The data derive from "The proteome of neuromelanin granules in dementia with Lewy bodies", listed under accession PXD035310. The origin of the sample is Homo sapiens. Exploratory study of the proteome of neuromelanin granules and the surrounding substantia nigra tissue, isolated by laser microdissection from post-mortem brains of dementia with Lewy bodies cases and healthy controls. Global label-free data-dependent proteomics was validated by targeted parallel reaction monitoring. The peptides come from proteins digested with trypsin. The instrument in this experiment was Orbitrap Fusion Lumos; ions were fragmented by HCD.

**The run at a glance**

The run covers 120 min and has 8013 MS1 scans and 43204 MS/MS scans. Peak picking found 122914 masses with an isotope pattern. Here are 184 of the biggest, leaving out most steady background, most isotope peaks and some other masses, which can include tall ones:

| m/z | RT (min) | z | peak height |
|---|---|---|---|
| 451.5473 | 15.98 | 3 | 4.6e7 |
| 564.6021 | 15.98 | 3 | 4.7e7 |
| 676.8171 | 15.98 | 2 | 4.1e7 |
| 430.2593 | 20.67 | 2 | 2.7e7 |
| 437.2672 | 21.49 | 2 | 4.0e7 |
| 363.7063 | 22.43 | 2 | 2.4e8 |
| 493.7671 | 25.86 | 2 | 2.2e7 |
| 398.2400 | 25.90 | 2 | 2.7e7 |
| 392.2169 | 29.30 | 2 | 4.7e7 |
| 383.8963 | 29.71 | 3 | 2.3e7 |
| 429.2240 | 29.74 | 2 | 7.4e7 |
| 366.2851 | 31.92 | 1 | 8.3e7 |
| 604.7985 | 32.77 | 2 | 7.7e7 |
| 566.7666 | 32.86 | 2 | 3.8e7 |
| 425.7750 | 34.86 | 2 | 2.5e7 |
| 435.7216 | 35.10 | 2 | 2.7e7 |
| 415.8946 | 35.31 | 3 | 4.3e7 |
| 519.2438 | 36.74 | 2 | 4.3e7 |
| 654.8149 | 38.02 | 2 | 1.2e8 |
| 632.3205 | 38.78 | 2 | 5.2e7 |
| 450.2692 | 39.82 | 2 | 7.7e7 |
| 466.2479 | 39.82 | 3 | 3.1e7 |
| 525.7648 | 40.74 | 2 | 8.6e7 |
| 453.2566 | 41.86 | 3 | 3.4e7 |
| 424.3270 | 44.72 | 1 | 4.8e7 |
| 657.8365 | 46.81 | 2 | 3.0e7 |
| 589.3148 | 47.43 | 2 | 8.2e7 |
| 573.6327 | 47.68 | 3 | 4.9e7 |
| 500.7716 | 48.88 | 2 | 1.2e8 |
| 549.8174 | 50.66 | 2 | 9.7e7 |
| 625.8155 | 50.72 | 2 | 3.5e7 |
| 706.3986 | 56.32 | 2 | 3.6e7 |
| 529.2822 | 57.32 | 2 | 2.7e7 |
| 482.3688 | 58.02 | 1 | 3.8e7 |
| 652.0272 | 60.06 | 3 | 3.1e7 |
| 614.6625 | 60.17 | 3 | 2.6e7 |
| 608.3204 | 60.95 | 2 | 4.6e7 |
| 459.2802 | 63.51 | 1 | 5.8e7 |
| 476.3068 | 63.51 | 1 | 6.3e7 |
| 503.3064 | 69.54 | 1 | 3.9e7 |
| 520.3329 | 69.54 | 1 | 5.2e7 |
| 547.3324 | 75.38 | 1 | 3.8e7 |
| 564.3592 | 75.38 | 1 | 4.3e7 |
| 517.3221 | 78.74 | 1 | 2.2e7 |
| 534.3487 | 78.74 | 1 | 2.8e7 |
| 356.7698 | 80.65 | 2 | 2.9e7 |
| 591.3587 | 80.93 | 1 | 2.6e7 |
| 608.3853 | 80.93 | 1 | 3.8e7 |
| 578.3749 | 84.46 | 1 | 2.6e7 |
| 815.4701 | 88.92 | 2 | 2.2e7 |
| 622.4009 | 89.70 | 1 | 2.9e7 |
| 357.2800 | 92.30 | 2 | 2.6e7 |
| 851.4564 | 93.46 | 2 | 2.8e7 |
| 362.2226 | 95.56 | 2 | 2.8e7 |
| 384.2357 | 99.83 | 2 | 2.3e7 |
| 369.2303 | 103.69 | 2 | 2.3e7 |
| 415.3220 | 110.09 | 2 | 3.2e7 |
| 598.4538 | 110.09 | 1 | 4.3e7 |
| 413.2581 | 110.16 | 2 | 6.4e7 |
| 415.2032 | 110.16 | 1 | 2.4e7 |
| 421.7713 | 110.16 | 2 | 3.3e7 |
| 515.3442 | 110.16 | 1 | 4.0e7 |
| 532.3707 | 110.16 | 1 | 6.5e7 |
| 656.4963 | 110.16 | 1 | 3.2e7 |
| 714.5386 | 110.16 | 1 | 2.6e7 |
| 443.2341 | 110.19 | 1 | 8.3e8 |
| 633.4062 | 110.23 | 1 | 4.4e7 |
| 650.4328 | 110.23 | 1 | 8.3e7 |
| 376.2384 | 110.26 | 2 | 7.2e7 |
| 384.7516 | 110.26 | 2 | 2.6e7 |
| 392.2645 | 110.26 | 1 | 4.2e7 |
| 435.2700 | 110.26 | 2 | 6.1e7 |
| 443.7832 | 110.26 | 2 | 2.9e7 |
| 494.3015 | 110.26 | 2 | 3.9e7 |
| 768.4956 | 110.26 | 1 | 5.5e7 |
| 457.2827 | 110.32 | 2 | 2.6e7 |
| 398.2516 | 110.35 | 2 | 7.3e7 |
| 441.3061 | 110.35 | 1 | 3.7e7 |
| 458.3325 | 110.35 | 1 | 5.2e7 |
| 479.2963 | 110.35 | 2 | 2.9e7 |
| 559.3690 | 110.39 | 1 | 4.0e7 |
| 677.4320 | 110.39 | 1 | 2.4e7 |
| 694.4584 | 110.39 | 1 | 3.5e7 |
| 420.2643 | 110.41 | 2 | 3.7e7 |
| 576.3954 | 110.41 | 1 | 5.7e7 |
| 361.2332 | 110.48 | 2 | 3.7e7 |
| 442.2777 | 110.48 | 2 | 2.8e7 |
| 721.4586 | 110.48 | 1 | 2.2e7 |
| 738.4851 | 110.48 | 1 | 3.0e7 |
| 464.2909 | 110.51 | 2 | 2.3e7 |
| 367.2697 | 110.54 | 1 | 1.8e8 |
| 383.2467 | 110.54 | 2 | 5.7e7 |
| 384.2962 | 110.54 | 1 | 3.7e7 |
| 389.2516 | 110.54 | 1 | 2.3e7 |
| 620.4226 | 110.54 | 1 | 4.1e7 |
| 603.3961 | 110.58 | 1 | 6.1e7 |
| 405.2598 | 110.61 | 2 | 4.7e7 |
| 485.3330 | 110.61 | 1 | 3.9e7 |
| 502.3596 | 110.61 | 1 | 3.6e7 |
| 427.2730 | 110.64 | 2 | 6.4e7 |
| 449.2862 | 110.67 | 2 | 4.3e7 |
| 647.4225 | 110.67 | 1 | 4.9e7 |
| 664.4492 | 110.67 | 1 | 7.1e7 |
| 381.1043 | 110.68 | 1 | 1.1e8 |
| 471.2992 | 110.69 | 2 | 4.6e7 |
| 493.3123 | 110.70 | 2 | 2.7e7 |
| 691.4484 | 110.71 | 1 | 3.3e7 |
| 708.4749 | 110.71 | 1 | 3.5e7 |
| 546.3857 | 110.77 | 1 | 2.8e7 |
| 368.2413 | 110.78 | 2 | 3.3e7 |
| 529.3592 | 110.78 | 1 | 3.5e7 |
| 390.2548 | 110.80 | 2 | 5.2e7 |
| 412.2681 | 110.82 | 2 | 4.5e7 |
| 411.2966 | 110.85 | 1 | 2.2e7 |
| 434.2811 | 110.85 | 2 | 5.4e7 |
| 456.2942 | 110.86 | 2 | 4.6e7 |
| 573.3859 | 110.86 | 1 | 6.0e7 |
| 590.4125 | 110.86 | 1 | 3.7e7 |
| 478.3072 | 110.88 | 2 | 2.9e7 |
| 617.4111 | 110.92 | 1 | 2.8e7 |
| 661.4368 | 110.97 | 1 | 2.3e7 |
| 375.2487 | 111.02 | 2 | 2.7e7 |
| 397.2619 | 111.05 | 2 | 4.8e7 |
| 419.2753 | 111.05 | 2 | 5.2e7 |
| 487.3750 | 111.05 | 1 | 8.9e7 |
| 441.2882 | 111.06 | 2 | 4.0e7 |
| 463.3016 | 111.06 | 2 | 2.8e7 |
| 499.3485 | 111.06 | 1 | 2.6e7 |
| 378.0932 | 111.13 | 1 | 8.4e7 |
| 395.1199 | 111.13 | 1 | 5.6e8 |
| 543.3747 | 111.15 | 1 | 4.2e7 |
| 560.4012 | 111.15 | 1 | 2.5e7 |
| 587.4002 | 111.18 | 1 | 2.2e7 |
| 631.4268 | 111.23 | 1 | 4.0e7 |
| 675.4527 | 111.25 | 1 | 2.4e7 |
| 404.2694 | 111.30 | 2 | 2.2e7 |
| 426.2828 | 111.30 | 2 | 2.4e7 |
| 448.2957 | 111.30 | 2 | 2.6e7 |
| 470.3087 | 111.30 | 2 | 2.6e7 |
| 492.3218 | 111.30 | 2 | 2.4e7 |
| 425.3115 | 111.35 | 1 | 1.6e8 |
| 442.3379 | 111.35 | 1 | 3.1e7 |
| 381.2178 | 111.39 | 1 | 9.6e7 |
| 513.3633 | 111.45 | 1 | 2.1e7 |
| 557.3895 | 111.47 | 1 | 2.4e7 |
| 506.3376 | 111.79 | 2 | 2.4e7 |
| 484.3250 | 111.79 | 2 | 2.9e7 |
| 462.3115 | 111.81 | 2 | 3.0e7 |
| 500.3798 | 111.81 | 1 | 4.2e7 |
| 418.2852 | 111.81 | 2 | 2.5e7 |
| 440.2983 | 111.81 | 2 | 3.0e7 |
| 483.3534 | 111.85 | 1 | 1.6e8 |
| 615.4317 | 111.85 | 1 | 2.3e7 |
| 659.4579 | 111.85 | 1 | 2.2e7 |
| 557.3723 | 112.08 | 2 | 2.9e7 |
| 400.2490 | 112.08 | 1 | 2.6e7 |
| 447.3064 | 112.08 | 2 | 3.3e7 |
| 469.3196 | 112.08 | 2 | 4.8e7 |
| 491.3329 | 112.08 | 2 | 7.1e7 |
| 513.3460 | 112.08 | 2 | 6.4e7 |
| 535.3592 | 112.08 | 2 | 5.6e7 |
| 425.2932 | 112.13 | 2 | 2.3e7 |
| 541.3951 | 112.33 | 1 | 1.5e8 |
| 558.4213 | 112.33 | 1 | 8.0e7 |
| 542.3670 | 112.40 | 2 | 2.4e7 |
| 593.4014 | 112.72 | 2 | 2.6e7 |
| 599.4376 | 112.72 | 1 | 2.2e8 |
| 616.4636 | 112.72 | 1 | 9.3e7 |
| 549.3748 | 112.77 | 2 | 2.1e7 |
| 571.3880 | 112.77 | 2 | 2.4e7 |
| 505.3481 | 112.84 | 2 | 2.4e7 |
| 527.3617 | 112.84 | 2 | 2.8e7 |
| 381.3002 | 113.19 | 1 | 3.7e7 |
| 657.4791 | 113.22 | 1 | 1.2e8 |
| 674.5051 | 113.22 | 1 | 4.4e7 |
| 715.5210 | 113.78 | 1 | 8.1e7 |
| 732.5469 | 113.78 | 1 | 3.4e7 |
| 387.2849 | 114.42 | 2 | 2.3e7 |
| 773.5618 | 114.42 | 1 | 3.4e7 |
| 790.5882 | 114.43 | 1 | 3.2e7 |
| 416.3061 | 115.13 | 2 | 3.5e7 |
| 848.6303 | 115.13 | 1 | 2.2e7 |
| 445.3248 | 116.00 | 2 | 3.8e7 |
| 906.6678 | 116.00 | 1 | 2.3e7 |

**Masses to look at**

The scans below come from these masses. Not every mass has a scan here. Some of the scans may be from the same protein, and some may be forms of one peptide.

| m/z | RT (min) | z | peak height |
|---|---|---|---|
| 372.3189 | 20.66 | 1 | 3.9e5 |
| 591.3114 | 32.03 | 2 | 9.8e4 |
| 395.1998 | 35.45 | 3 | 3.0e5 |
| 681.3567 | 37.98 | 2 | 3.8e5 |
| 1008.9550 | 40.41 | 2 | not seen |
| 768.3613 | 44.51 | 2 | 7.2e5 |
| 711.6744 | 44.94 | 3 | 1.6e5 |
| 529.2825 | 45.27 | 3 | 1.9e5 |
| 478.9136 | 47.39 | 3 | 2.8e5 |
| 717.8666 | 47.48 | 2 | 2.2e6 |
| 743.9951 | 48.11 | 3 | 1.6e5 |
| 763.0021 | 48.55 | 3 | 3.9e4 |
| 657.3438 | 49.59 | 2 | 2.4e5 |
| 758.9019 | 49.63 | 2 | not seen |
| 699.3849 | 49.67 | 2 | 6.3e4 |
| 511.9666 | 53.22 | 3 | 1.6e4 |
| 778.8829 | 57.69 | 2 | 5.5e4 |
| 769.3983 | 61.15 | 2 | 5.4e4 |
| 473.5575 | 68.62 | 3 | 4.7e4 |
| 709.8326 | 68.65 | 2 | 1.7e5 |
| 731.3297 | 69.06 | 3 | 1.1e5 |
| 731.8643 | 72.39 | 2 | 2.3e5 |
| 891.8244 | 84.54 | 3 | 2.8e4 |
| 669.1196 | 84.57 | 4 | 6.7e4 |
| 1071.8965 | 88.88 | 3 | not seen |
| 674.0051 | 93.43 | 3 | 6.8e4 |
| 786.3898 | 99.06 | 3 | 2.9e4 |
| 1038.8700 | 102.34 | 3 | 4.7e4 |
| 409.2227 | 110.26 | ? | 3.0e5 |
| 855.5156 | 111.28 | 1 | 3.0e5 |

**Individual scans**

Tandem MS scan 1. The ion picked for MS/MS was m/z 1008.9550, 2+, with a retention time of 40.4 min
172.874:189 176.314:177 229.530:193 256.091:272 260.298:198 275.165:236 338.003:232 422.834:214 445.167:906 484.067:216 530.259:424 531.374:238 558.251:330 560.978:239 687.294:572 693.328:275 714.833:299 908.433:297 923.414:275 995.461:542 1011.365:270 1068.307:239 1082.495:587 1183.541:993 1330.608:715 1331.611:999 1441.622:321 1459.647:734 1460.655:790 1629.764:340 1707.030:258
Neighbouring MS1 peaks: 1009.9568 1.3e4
Shortlist:
  [Carbamidomethyl]-SENGLEFTSSGSANTETTK [70%]
Protein: Non-selective voltage-gated ion channel VDAC1 (VDAC1, P21796), if the peptide is right
Annotation: 256.091 b2-H2O, 445.167 b4, 530.259 a5, 558.251 b5, 687.294 b6, 908.433 y9, 995.461 y10, 1082.495 y11, 1183.541 y12, 1330.608 y13, 1331.611 y13 isotope, 1459.647 y14, 1460.655 y14 isotope, 1629.764 y16

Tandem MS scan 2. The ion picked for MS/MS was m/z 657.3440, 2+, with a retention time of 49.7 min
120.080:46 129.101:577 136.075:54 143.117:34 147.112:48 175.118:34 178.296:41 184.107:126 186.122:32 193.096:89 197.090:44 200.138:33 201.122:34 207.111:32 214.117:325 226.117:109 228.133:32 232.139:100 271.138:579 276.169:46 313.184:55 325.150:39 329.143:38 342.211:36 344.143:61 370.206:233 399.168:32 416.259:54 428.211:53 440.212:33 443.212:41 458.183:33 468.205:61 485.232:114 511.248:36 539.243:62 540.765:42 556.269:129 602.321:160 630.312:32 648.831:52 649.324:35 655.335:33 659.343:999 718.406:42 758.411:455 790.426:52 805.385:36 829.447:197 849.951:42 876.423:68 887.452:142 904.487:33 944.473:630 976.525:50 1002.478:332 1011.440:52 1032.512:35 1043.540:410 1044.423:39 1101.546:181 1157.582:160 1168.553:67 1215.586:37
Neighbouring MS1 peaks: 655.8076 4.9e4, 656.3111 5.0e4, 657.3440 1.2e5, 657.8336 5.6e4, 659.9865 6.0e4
Shortlist:
  [Carbamidomethyl]-VNVDAVGGEALGR [80%]
Protein: Hemoglobin subunit delta (HBD, P02042) (or a close relative), if the peptide is right
Annotation: 129.101 a1, 175.118 y1, 186.122 int NV-CO, 214.117 int NV, 228.133 int AVG, 232.139 y2, 271.138 b2, 329.143 int NVD, 342.211 a3, 370.206 b3, 416.259 y4, 468.205 b4-NH3, 485.232 b4, 539.243 b5-NH3, 556.269 b5, 602.321 y6, 648.831 precursor-NH3²⁺, 655.335 b6, 659.343 y7, 758.411 y8, 829.447 y9, 944.473 y10, 1043.540 y11, 1157.582 y12

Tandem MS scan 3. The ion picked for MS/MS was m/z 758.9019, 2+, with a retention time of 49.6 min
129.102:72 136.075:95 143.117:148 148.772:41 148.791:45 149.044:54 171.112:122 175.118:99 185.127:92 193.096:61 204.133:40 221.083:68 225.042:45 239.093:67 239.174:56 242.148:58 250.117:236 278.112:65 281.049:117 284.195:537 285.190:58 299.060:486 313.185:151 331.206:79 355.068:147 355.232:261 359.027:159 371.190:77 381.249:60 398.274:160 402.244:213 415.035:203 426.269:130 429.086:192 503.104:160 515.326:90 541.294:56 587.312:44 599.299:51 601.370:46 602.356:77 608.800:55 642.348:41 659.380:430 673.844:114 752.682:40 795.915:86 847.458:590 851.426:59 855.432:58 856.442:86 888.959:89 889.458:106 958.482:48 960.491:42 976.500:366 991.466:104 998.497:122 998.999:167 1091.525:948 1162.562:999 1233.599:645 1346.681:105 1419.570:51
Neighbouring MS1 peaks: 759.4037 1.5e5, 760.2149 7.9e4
Shortlist:
  GILAADESTGSIAK[Formyl]R [90%]
Protein: Fructose-bisphosphate aldolase A (ALDOA, P04075)
Annotation: 143.117 a2, 171.112 b2, 175.118 y1, 185.127 int LA, 284.195 b3, 331.206 y2, 355.232 b4, 371.190 int LAAD, 398.274 a5, 402.244 y3, 426.269 b5, 515.326 y4, 541.294 b6, 602.356 y5, 642.348 y6-NH3, 659.380 y6, 673.844 y13²⁺, 847.458 y8, 958.482 y9-H2O, 976.500 y9, 1091.525 y10, 1162.562 y11, 1233.599 y12, 1346.681 y13

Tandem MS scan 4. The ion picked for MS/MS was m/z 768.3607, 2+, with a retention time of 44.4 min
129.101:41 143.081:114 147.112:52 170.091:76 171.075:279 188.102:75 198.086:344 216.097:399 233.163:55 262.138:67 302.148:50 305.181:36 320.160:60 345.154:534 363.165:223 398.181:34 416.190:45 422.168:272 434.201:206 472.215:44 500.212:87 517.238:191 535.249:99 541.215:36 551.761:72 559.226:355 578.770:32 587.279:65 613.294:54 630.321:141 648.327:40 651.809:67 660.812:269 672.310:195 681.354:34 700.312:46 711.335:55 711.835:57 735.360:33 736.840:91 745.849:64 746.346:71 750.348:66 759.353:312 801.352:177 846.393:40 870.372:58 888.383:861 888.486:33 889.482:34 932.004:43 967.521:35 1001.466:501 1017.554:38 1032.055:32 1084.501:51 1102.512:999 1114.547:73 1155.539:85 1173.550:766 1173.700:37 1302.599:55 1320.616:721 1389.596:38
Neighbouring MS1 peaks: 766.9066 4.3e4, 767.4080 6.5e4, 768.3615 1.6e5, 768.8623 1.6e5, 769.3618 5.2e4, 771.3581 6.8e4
Shortlist:
  [Carbamidomethyl]-GTFATLSELHC[Carbamidomethyl]DK [80%]
Protein: Hemoglobin subunit beta (HBB, P68871) (or a close relative), if the peptide is right
Annotation: 129.101 y1-H2O, 147.112 y1, 188.102 a2, 198.086 b2-H2O, 216.097 b2, 262.138 y2, 302.148 int TFA-H2O, 320.160 int TFA, 345.154 b3-H2O, 363.165 b3, 416.190 b4-H2O, 422.168 y3, 434.201 b4, 517.238 b5-H2O, 535.249 b5, 541.215 y4-H2O, 551.761 y9²⁺, 559.226 y4, 578.770 y10-NH3²⁺, 587.279 y10²⁺, 630.321 b6-H2O, 648.327 b6, 651.809 y11-H2O²⁺, 660.812 y11²⁺, 672.310 y5, 711.335 y12²⁺, 711.835 y12²⁺ isotope, 735.360 b7, 759.353 precursor-H2O²⁺, 801.352 y6, 846.393 b8-H2O, 870.372 y7-H2O, 888.383 y7, 1001.466 y8, 1084.501 y9-H2O, 1102.512 y9, 1114.547 b10, 1155.539 y10-H2O, 1173.550 y10, 1302.599 y11-H2O, 1320.616 y11, 1389.596 b12

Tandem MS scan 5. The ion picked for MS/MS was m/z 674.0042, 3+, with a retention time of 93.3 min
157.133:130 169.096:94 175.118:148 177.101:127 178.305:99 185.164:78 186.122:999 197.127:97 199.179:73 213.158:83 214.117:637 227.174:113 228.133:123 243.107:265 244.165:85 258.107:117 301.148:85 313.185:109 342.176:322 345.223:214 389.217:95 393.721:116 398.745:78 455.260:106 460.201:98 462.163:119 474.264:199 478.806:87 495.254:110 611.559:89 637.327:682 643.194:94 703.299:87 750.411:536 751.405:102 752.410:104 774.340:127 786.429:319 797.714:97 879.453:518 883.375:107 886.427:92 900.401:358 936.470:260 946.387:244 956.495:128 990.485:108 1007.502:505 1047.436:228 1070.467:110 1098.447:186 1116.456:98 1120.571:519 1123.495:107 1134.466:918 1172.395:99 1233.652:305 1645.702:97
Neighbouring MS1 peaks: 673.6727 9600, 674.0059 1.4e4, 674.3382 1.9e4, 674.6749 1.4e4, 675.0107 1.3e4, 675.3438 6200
Shortlist:
  [Carbamidomethyl]-GQVLNSDELQELYEGLR [65%]
Protein: Pyridoxal kinase (PDXK, O00764), if the peptide is right
Annotation: 175.118 y1, 243.107 b2, 342.176 b3, 345.223 y3, 455.260 b4, 474.264 y4, 495.254 y8-H2O²⁺, 637.327 y5, 750.411 y6, 879.453 y7, 883.375 b8-NH3, 900.401 b8, 990.485 y8-NH3, 1007.502 y8

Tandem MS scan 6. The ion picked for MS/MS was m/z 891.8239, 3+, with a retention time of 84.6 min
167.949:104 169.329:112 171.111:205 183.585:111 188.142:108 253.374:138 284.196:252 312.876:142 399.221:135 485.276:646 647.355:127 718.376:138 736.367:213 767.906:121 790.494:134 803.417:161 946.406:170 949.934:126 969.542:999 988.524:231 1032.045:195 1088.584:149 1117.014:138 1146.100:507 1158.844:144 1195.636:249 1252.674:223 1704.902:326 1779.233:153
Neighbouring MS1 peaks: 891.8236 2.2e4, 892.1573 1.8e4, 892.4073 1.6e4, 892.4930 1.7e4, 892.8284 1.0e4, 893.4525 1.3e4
Shortlist:
  AVLVDLSGTLHIEDAAVPGAQEALKR [90%]
Protein: Haloacid dehalogenase-like hydrolase domain-containing protein 2 (HDHD2, Q9H0R4)
Annotation: 171.111 b2, 284.196 b3, 485.276 y9²⁺, 767.906 b15²⁺, 803.417 b16²⁺, 969.542 b10, 988.524 y19²⁺, 1032.045 y20²⁺, 1088.584 y21²⁺, 1146.100 y22²⁺, 1195.636 y23²⁺, 1704.902 b17

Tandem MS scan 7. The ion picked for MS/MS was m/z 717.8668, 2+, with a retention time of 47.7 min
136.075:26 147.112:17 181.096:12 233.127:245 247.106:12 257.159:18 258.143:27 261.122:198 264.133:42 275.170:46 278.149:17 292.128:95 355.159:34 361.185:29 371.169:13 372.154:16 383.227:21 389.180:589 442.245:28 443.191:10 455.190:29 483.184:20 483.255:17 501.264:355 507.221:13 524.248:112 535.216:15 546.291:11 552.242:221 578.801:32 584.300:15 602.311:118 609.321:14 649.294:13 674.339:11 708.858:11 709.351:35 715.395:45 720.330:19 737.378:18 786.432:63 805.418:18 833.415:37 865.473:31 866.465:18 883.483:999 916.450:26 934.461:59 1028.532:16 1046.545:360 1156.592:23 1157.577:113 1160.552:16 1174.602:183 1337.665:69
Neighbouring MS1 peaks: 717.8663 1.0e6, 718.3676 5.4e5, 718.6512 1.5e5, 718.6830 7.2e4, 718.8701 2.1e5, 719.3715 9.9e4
Shortlist:
  PYQYPALTPEQK [99%]
Protein: Fructose-bisphosphate aldolase A (ALDOA, P04075)
Annotation: 136.075 imm Y, 147.112 y1, 233.127 a2, 257.159 y2-H2O, 258.143 y2-NH3, 261.122 b2, 264.133 int YQ-CO, 275.170 y2, 292.128 int YQ, 355.159 int PEQ, 361.185 a3, 371.169 b3-H2O, 372.154 b3-NH3, 383.227 int PALT, 389.180 b3, 442.245 y8²⁺, 455.190 int YQY, 483.255 y4-H2O, 501.264 y4, 524.248 a4, 535.216 b4-NH3, 552.242 b4, 578.801 y10-H2O²⁺, 584.300 y5-H2O, 602.311 y5, 609.321 int PALTPE, 649.294 b5, 708.858 precursor-H2O²⁺, 709.351 precursor-NH3²⁺, 715.395 y6, 720.330 b6, 786.432 y7, 805.418 a7, 833.415 b7, 865.473 y8-H2O, 883.483 y8, 916.450 b8-H2O, 934.461 b8, 1028.532 y9-H2O, 1046.545 y9, 1156.592 y10-H2O, 1157.577 y10-NH3, 1160.552 b10, 1174.602 y10, 1337.665 y11

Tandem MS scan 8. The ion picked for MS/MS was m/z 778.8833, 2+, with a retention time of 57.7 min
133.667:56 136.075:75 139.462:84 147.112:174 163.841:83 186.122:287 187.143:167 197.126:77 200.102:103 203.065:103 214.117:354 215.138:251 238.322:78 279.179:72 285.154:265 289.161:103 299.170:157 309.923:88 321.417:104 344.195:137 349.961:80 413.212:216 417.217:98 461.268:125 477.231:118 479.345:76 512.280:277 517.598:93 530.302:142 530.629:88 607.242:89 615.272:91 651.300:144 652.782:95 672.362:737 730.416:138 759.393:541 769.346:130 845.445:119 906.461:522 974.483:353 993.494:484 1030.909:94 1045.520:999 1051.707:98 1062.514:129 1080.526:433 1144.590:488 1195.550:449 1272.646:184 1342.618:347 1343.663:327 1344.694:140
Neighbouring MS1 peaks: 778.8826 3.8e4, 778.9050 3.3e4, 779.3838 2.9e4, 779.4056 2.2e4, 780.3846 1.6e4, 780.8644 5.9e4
Shortlist:
  LTFDSSFSPNTGK[Formyl]K [85%]
Protein: Non-selective voltage-gated ion channel VDAC1 (VDAC1, P21796)
Annotation: 147.112 y1, 186.122 int GK[Formyl]-CO, 187.143 a2, 197.126 b2-H2O, 203.065 int DS, 214.117 int GK[Formyl], 215.138 b2, 344.195 b3-H2O, 461.268 y4, 477.231 b4, 651.300 b6, 672.362 y6, 759.393 y7, 906.461 y8, 993.494 y9, 1062.514 y10-H2O, 1080.526 y10, 1195.550 y11, 1342.618 y12

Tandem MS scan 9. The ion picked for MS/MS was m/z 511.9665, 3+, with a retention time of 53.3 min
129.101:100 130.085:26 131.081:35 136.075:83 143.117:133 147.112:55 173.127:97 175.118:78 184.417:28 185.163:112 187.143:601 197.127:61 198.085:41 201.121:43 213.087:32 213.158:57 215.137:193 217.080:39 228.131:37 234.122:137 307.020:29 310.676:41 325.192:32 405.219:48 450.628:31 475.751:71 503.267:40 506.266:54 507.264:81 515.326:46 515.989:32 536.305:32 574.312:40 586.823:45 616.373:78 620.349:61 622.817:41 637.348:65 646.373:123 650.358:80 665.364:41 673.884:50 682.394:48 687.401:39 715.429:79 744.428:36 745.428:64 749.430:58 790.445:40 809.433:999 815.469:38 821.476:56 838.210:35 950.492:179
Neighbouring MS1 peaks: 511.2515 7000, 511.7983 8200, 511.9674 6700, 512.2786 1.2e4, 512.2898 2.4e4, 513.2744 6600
Shortlist:
  [Carbamidomethyl]-LQAHLVAQTNLLR [85%]
Protein: Myc box-dependent-interacting protein 1 (BIN1, O00499)
Annotation: 143.117 a1, 175.118 y1, 310.676 b5²⁺, 507.264 b4, 515.326 y4, 616.373 y5, 620.349 b5, 673.884 y12-NH3²⁺, 682.394 y12²⁺, 744.428 y6, 790.445 b7, 815.469 y7

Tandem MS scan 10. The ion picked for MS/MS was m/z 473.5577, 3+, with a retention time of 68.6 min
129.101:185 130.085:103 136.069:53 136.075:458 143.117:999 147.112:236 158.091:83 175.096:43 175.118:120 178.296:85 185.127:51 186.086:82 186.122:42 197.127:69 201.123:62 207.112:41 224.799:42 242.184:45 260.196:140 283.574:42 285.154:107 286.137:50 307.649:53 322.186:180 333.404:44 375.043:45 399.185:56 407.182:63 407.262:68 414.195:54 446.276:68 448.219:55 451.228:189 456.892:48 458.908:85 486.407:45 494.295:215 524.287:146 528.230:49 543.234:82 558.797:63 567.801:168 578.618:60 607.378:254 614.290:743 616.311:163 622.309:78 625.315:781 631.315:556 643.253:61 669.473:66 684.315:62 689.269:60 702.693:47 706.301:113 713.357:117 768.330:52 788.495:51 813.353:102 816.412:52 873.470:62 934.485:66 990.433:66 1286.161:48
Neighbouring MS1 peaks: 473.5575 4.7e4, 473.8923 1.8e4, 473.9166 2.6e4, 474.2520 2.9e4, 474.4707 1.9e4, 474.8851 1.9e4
Shortlist:
  NAVEEYVYEFR [99%]
Protein: Heat shock protein 105 kDa (HSPH1, Q92598)
Annotation: 136.075 imm Y, 158.091 a2, 175.118 y1, 186.086 b2, 285.154 b3, 307.649 y4²⁺, 322.186 y2, 414.195 b4, 451.228 y3, 543.234 b5, 614.290 y4, 689.269 b6-NH3, 706.301 b6, 713.357 y5

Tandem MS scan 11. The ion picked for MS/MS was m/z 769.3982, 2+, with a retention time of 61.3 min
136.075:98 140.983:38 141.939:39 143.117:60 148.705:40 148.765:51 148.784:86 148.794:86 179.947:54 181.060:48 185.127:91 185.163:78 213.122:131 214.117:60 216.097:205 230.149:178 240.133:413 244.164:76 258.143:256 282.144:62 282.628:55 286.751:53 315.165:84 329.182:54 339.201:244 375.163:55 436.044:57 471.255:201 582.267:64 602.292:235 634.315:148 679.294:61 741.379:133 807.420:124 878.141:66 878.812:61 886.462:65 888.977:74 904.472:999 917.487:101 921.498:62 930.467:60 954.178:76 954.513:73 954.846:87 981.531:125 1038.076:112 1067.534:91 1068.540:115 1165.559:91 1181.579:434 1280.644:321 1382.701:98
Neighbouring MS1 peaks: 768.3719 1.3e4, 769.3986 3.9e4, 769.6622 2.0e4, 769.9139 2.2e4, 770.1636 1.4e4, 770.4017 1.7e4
Shortlist:
  [Carbamidomethyl]-VTVNYPPYISEAK [40%]
Protein: Neurotrimin (NTM, Q9P121), if the peptide is right
Annotation: 136.075 imm Y, 214.117 int VN, 230.149 a2, 240.133 b2-H2O, 258.143 b2, 315.165 int TVN, 329.182 y3-H2O, 339.201 b3-H2O, 375.163 int NYP, 471.255 b4, 634.315 b5, 807.420 y7, 886.462 y8-H2O, 904.472 y8, 1067.534 y9, 1068.540 y9 isotope, 1181.579 y10, 1280.644 y11

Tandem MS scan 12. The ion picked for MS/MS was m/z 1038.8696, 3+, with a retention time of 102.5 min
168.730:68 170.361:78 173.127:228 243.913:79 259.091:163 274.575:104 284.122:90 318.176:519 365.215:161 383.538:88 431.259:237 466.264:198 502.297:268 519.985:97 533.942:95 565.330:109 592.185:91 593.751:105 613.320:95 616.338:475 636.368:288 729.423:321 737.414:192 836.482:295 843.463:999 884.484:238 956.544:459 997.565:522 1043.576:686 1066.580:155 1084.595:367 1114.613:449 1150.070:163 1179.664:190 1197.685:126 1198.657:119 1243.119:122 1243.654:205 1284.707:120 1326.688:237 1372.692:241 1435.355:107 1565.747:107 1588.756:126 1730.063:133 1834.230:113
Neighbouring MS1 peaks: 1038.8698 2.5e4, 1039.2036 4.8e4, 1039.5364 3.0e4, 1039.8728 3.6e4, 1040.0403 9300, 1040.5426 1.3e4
Shortlist: unassigned

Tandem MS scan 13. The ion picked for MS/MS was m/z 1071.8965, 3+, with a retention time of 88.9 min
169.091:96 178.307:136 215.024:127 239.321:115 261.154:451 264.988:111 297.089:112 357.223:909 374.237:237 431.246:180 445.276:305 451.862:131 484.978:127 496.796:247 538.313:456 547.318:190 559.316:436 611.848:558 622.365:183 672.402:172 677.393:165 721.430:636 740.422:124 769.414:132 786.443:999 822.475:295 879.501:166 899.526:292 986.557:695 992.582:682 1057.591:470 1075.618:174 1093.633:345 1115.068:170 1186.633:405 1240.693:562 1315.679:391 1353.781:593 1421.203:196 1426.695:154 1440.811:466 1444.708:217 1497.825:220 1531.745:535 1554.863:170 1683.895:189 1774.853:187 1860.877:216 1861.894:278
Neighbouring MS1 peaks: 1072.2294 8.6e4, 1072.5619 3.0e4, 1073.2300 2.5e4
Shortlist:
  RTVPPAVTGITFLSGGQSEEEASINLNAINK [99%]
Protein: Fructose-bisphosphate aldolase A (ALDOA, P04075)
Annotation: 261.154 y2, 357.223 b3, 374.237 y3, 431.246 b9-H2O²⁺, 445.276 y4, 496.796 b10²⁺, 538.313 b11-H2O²⁺, 547.318 b11²⁺, 559.316 y5, 611.848 b12-H2O²⁺, 622.365 b6, 672.402 y6, 677.393 b13²⁺, 721.430 b7, 740.422 b15-H2O²⁺, 769.414 y7-NH3, 786.443 y7, 822.475 b8, 879.501 b9, 899.526 y8, 986.557 y9, 992.582 b10, 1057.591 y10, 1075.618 b11-H2O, 1093.633 b11, 1186.633 y11, 1240.693 b12, 1315.679 y12, 1353.781 b13, 1426.695 y13-H2O, 1440.811 b14, 1444.708 y13, 1497.825 b15, 1531.745 y14, 1554.863 b16, 1860.877 y18, 1861.894 y18 isotope

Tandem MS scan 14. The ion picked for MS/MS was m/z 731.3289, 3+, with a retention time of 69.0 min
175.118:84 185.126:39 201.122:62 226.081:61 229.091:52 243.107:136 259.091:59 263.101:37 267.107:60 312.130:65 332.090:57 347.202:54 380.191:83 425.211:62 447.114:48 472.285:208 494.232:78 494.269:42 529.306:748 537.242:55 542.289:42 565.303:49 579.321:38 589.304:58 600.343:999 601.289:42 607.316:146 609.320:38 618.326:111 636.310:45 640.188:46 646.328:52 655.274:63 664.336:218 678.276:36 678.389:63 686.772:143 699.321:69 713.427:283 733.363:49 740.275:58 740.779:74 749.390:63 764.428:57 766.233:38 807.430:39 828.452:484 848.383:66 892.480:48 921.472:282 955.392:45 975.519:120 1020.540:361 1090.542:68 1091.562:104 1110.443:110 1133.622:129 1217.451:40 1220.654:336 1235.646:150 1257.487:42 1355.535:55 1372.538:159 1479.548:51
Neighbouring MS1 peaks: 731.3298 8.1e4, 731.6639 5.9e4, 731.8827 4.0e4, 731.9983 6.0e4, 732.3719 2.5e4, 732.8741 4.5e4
Shortlist: unidentified

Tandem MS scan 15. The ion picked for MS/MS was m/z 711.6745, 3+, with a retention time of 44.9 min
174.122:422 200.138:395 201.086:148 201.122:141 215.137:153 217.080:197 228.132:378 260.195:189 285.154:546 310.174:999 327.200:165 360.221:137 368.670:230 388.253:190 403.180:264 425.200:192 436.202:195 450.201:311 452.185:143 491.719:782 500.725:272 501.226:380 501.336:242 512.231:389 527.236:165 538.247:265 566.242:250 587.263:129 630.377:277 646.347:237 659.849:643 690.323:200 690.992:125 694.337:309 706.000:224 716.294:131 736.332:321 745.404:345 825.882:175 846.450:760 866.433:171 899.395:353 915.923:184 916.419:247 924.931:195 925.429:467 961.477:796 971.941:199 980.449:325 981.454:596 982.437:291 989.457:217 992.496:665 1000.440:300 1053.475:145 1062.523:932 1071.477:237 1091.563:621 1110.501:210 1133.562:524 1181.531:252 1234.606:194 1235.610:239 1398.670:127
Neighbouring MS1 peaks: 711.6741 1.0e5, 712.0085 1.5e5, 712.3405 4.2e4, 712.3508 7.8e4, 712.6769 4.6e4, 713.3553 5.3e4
Shortlist:
  [Carbamidomethyl]-VQAQHDYTATDTDELQLK [35%]
  VQAQH[Carbamidomethyl]DYTATDTDELQLK [10%]
Positional isomers that this scan does not fully resolve.
Protein: Myc box-dependent-interacting protein 1 (BIN1, O00499), if the peptide is right
Annotation under the best match: 217.080 int TD, 260.195 y2, 285.154 b2, 368.670 b6²⁺, 388.253 y3, 450.201 b7²⁺, 452.185 int AQHD, 491.719 b8-H2O²⁺, 500.725 b8²⁺, 501.336 y4, 527.236 b9-H2O²⁺, 630.377 y5, 706.000 precursor-NH3³⁺, 736.332 b6, 745.404 y6, 846.450 y7, 899.395 b7, 915.923 y16-H2O²⁺, 916.419 y16-NH3²⁺, 924.931 y16²⁺, 961.477 y8, 980.449 y17-NH3²⁺, 982.437 b8-H2O, 1000.440 b8, 1053.475 b9-H2O, 1062.523 y9, 1071.477 b9, 1133.562 y10, 1234.606 y11, 1235.610 y11 isotope

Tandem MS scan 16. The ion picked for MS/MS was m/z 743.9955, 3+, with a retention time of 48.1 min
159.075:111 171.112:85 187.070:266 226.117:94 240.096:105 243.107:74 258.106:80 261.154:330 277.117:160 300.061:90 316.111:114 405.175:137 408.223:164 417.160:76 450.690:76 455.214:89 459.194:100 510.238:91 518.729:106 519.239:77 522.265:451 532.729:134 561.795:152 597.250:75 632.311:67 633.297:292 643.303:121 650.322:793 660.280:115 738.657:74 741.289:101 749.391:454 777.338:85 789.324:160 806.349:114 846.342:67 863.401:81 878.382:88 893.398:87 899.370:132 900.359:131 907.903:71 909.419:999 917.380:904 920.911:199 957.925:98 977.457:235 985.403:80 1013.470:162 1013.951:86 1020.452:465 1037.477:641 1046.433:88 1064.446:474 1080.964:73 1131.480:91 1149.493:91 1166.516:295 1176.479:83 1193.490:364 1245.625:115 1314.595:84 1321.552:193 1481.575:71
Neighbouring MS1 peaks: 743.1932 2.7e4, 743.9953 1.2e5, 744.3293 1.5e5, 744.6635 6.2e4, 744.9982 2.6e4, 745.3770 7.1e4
Shortlist:
  ADETKDEQFEQC[Carbamidomethyl]VQNFNK [99%]
Protein: Myc box-dependent-interacting protein 1 (BIN1, O00499)
Annotation: 159.075 a2, 187.070 b2, 240.096 int EQ-H2O, 243.107 int QN, 258.106 int EQ, 261.154 y2, 277.117 int FE, 316.111 b3, 405.175 int EQF, 408.223 y3, 417.160 b4, 455.214 y7²⁺, 459.194 b8²⁺, 519.239 y8²⁺, 522.265 y4, 532.729 b9²⁺, 597.250 b10²⁺, 633.297 y5-NH3, 650.322 y5, 660.280 b6, 741.289 b12²⁺, 749.391 y6, 777.338 y12-NH3²⁺, 789.324 b7, 846.342 b14-NH3²⁺, 899.370 b8-H2O, 900.359 b8-NH3, 909.419 y7, 917.380 b8, 957.925 y15²⁺, 985.403 b16²⁺, 1020.452 y8-NH3, 1037.477 y8, 1046.433 b9-H2O, 1064.446 b9, 1149.493 y9-NH3, 1166.516 y9, 1193.490 b10, 1321.552 b11, 1481.575 b12

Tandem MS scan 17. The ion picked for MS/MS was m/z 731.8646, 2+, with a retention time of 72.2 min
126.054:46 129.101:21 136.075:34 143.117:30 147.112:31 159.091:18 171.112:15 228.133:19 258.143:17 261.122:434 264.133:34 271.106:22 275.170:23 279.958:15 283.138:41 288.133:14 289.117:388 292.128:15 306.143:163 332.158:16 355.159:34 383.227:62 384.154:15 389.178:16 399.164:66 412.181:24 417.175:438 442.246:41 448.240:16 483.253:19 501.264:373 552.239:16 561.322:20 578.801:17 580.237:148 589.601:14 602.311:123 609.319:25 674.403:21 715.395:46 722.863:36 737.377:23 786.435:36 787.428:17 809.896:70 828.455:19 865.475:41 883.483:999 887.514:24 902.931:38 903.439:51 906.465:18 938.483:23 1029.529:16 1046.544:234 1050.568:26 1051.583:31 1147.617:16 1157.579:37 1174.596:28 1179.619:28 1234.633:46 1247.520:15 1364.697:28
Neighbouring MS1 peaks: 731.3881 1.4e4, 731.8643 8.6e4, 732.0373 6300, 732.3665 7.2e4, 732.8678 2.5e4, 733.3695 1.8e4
Against scan 7, the neutral mass is about 28.00 Da heavier. Recurring here: scan 7's y4, y5, y6, y7, y8, y8²⁺, y9 and y10. Moved by the same mass: scan 7's b2 to 289.117, b3 to 417.175, b4 to 580.237.
Shortlist:
  [Formyl]-PYQYPALTPEQK [85%]
Protein: Fructose-bisphosphate aldolase A (ALDOA, P04075)
Annotation: 126.054 b1, 129.101 y1-H2O, 136.075 imm Y, 147.112 y1, 258.143 y2-NH3, 261.122 a2, 264.133 int YQ-CO, 271.106 b2-H2O, 275.170 y2, 289.117 b2, 292.128 int YQ, 332.158 int YPA, 355.159 int PEQ, 383.227 int PALT, 389.178 a3, 399.164 b3-H2O, 417.175 b3, 442.246 y8²⁺, 483.253 y4-H2O, 501.264 y4, 552.239 a4, 578.801 y10-H2O²⁺, 580.237 b4, 602.311 y5, 609.319 int PALTPE, 715.395 y6, 786.435 y7, 865.475 y8-H2O, 883.483 y8, 1029.529 y9-NH3, 1046.544 y9, 1157.579 y10-NH3, 1174.596 y10

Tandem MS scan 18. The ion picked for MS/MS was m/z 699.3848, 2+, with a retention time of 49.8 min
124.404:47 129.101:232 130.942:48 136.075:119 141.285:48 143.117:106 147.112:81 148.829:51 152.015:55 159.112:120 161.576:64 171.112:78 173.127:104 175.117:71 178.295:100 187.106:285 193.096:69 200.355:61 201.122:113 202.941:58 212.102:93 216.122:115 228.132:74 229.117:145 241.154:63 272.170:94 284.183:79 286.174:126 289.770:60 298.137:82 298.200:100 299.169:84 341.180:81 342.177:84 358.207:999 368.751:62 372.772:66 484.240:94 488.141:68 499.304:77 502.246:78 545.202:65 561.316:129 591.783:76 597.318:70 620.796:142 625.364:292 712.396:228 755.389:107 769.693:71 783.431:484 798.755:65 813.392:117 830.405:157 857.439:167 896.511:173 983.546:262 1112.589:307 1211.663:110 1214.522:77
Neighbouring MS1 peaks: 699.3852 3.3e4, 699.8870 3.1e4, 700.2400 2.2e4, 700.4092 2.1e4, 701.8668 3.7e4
Shortlist:
  SVVESIASPAVPNK [99%]
Protein: Serine/threonine-protein kinase PAK 3 (PAK3, O75914)
Annotation: 129.101 y1-H2O, 143.117 int AV-CO, 147.112 y1, 159.112 a2, 171.112 int AV, 173.127 int SI-CO, 187.106 b2, 201.122 int SI, 212.102 int PN, 229.117 int VE, 286.174 b3, 341.180 y3-NH3, 358.207 y3, 484.240 b5-H2O, 502.246 b5, 597.318 b6-H2O, 625.364 y6, 712.396 y7, 755.389 b8-H2O, 783.431 y8, 896.511 y9, 983.546 y10, 1112.589 y11, 1211.663 y12

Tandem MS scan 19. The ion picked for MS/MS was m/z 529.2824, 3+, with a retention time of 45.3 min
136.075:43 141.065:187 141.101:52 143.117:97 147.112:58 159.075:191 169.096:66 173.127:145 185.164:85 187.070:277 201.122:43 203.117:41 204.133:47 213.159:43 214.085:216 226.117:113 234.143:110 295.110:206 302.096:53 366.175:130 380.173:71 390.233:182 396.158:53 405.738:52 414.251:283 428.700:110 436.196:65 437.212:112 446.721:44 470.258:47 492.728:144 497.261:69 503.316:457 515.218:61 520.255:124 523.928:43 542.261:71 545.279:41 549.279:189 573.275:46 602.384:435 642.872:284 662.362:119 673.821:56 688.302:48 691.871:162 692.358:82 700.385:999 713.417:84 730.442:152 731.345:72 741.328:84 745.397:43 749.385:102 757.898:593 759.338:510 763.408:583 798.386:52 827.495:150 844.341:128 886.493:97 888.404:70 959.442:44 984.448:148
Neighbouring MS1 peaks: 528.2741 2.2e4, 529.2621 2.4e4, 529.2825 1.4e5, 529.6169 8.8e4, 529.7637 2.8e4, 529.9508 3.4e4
Shortlist:
  ADDGRPFPQVIK[Formyl]SK [85%]
Protein: Fructose-bisphosphate aldolase A (ALDOA, P04075)
Annotation: 147.112 y1, 159.075 a2, 185.164 int VI-CO, 187.070 b2, 213.159 int VI, 226.117 int PQ, 234.143 y2, 302.096 b3, 380.173 b7²⁺, 390.233 y3, 405.738 y7-NH3²⁺, 414.251 y7²⁺, 428.700 b8²⁺, 492.728 b9²⁺, 503.316 y4, 515.218 b5, 542.261 b10²⁺, 602.384 y5, 642.872 y11²⁺, 691.871 y12-NH3²⁺, 700.385 y12²⁺, 713.417 y6-NH3, 730.442 y6, 731.345 a7, 741.328 b7-H2O, 749.385 y13-NH3²⁺, 757.898 y13²⁺, 759.338 b7, 827.495 y7, 984.448 b9

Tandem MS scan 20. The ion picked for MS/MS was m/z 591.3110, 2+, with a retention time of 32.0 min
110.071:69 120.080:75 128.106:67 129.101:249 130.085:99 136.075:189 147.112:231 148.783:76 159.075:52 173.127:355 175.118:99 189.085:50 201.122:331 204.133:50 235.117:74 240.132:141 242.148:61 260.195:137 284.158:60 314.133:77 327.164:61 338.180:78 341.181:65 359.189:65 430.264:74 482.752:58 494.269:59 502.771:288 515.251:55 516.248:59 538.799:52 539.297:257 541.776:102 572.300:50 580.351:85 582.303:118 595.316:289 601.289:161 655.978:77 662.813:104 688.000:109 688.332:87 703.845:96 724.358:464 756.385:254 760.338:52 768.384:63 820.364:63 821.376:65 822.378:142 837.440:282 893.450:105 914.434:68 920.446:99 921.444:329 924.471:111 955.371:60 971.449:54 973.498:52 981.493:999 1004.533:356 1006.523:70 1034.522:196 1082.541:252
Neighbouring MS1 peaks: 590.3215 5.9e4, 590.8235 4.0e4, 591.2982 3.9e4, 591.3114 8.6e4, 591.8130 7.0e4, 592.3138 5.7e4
Shortlist:
  VTGSLETK[Formyl]YR [90%]
Protein: Non-selective voltage-gated ion channel VDAC1 (VDAC1, P21796)
Annotation: 136.075 imm Y, 159.075 int TG, 173.127 a2, 175.118 y1, 201.122 b2, 240.132 b3-H2O, 327.164 b4-H2O, 338.180 y2, 359.189 int TGSL, 494.269 y3, 541.776 y9²⁺, 582.303 precursor-H2O²⁺, 595.316 y4, 724.358 y5, 837.440 y6, 924.471 y7, 981.493 y8, 1082.541 y9

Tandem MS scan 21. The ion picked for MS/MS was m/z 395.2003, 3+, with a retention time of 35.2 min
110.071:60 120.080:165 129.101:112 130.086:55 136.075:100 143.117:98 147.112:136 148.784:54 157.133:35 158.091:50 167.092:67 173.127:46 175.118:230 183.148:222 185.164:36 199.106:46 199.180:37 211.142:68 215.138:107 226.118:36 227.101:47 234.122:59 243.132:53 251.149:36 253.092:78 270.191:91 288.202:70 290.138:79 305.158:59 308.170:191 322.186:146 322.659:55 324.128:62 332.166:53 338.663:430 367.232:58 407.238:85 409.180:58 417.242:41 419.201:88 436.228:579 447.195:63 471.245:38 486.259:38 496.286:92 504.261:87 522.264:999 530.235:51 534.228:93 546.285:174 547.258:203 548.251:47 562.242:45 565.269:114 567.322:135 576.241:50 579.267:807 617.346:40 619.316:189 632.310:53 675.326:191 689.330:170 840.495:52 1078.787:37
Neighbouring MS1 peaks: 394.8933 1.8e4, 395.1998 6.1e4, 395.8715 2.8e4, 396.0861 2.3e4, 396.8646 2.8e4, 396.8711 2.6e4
Shortlist:
  [Carbamidomethyl]-LHVDPENFR [65%]
  LH[Carbamidomethyl]VDPENFR [10%]
Positional isomers that this scan does not fully resolve.
Protein: Hemoglobin subunit beta (HBB, P68871) (or a close relative), if the peptide is right
Annotation under the best match: 110.071 imm H, 120.080 imm F, 143.117 a1, 158.091 y1-NH3, 175.118 y1, 199.106 int PE-CO, 227.101 int PE, 305.158 y2-NH3, 308.170 b2, 322.186 y2, 322.659 y5-H2O²⁺, 407.238 b3, 419.201 y3-NH3, 436.228 y3, 522.264 b4, 547.258 y4-H2O, 565.269 y4, 619.316 b5

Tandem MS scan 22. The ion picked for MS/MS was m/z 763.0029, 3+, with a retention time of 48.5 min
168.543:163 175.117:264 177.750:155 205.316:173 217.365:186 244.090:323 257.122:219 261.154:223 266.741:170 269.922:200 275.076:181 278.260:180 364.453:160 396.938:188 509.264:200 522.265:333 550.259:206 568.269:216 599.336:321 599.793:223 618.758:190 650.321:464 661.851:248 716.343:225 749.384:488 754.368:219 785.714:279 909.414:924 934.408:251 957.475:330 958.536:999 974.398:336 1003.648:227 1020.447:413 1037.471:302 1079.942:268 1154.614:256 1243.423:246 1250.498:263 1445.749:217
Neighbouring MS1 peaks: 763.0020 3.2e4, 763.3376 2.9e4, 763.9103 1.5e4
Shortlist:
  [Carbamidomethyl]-ADETKDEQFEQC[Carbamidomethyl]VQNFNK [30%]
Protein: Myc box-dependent-interacting protein 1 (BIN1, O00499), if the peptide is right
Annotation: 244.090 b2, 261.154 y2, 522.265 y4, 650.321 y5, 749.384 y6, 909.414 y7, 974.398 b8, 1020.447 y8-NH3, 1037.471 y8, 1079.942 y17²⁺, 1250.498 b10

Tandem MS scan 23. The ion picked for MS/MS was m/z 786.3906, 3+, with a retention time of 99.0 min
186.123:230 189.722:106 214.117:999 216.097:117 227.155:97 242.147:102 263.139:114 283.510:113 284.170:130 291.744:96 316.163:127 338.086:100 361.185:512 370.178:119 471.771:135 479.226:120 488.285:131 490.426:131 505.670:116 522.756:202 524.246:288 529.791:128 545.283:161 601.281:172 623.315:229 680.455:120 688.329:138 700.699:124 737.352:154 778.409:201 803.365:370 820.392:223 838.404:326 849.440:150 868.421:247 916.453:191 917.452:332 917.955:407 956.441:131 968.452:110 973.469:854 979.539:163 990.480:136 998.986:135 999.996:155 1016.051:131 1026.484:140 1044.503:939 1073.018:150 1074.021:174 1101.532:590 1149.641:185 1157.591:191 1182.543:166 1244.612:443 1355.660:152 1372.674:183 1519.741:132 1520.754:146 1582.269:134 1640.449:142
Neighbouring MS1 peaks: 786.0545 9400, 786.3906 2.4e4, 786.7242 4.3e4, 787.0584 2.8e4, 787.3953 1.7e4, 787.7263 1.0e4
Shortlist:
  [Carbamidomethyl]-VGFYVNTFQSIAGLEENFHK [75%]
Protein: Myc box-dependent-interacting protein 1 (BIN1, O00499), if the peptide is right
Annotation: 186.123 a2, 214.117 b2, 216.097 int NT, 242.147 int IAG, 263.139 int YV, 284.170 y2, 361.185 b3, 522.756 y9²⁺, 524.246 b4, 545.283 y4, 623.315 b5, 737.352 b6, 803.365 y6, 820.392 b7-H2O, 838.404 b7, 916.453 y7, 917.452 y16²⁺, 917.955 y16²⁺ isotope, 956.441 y8-NH3, 968.452 b8-NH3, 973.469 y8, 990.480 y17-NH3²⁺, 998.986 y17²⁺, 1026.484 y9-H2O, 1044.503 y9, 1157.591 y10, 1182.543 b10-H2O, 1244.612 y11, 1355.660 y12-NH3, 1372.674 y12, 1519.741 y13, 1520.754 y13 isotope

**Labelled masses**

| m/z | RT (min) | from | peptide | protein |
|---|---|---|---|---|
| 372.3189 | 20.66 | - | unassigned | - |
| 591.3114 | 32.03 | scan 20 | VTGSLETK[Formyl]YR | VDAC1 |
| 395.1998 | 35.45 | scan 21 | [Carbamidomethyl]-LHVDPENFR (uncertain) | HBB (or a close relative), if the peptide is right |
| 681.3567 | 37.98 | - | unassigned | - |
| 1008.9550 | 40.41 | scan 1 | [Carbamidomethyl]-SENGLEFTSSGSANTETTK (uncertain) | VDAC1, if the peptide is right |
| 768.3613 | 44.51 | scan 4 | [Carbamidomethyl]-GTFATLSELHC[Carbamidomethyl]DK (uncertain) | HBB (or a close relative), if the peptide is right |
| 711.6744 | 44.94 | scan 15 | [Carbamidomethyl]-VQAQHDYTATDTDELQLK (only a guess) | BIN1, if the peptide is right |
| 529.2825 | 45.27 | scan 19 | ADDGRPFPQVIK[Formyl]SK | ALDOA |
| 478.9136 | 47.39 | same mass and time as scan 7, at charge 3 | PYQYPALTPEQK | ALDOA |
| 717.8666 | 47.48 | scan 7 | PYQYPALTPEQK | ALDOA |
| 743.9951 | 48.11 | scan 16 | ADETKDEQFEQC[Carbamidomethyl]VQNFNK | BIN1 |
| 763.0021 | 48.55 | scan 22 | [Carbamidomethyl]-ADETKDEQFEQC[Carbamidomethyl]VQNFNK (only a guess) | BIN1, if the peptide is right |
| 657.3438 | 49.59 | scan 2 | [Carbamidomethyl]-VNVDAVGGEALGR (uncertain) | HBD (or a close relative), if the peptide is right |
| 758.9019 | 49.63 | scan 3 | GILAADESTGSIAK[Formyl]R | ALDOA |
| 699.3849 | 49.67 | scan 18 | SVVESIASPAVPNK | PAK3 |
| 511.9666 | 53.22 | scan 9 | [Carbamidomethyl]-LQAHLVAQTNLLR | BIN1 |
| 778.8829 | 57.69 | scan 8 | LTFDSSFSPNTGK[Formyl]K | VDAC1 |
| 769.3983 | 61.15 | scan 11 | [Carbamidomethyl]-VTVNYPPYISEAK (only a guess) | NTM, if the peptide is right |
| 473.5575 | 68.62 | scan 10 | NAVEEYVYEFR | HSPH1 |
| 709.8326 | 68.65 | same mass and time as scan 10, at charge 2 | NAVEEYVYEFR | HSPH1 |
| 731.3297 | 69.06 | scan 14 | unassigned | - |
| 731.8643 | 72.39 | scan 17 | [Formyl]-PYQYPALTPEQK | ALDOA |
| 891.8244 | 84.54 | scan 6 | AVLVDLSGTLHIEDAAVPGAQEALKR | HDHD2 |
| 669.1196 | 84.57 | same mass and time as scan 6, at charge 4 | AVLVDLSGTLHIEDAAVPGAQEALKR | HDHD2 |
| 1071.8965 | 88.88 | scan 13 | RTVPPAVTGITFLSGGQSEEEASINLNAINK | ALDOA |
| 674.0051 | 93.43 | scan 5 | [Carbamidomethyl]-GQVLNSDELQELYEGLR (uncertain) | PDXK, if the peptide is right |
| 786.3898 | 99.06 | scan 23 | [Carbamidomethyl]-VGFYVNTFQSIAGLEENFHK (uncertain) | BIN1, if the peptide is right |
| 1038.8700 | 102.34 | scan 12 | unassigned | - |
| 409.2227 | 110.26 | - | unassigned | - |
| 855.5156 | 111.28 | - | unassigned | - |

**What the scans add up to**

- Scans 3, 7, 13, 17 and 19: 4 peptides of Fructose-bisphosphate aldolase A (ALDOA, P04075). These scans cover residues 2-13, 29-43, 88-101 and 259-289 of its 364 residues.
- Scans 8 and 20: 2 peptides of Non-selective voltage-gated ion channel VDAC1 (VDAC1, P21796). These scans cover residues 54-63 and 97-110 of its 283 residues. Scan 1 may belong here too.
- Scans 9 and 16: 2 peptides of Myc box-dependent-interacting protein 1 (BIN1, O00499). These scans cover residues 36-53 and 190-202 of its 593 residues. Scans 15, 22 and 23 may belong here too.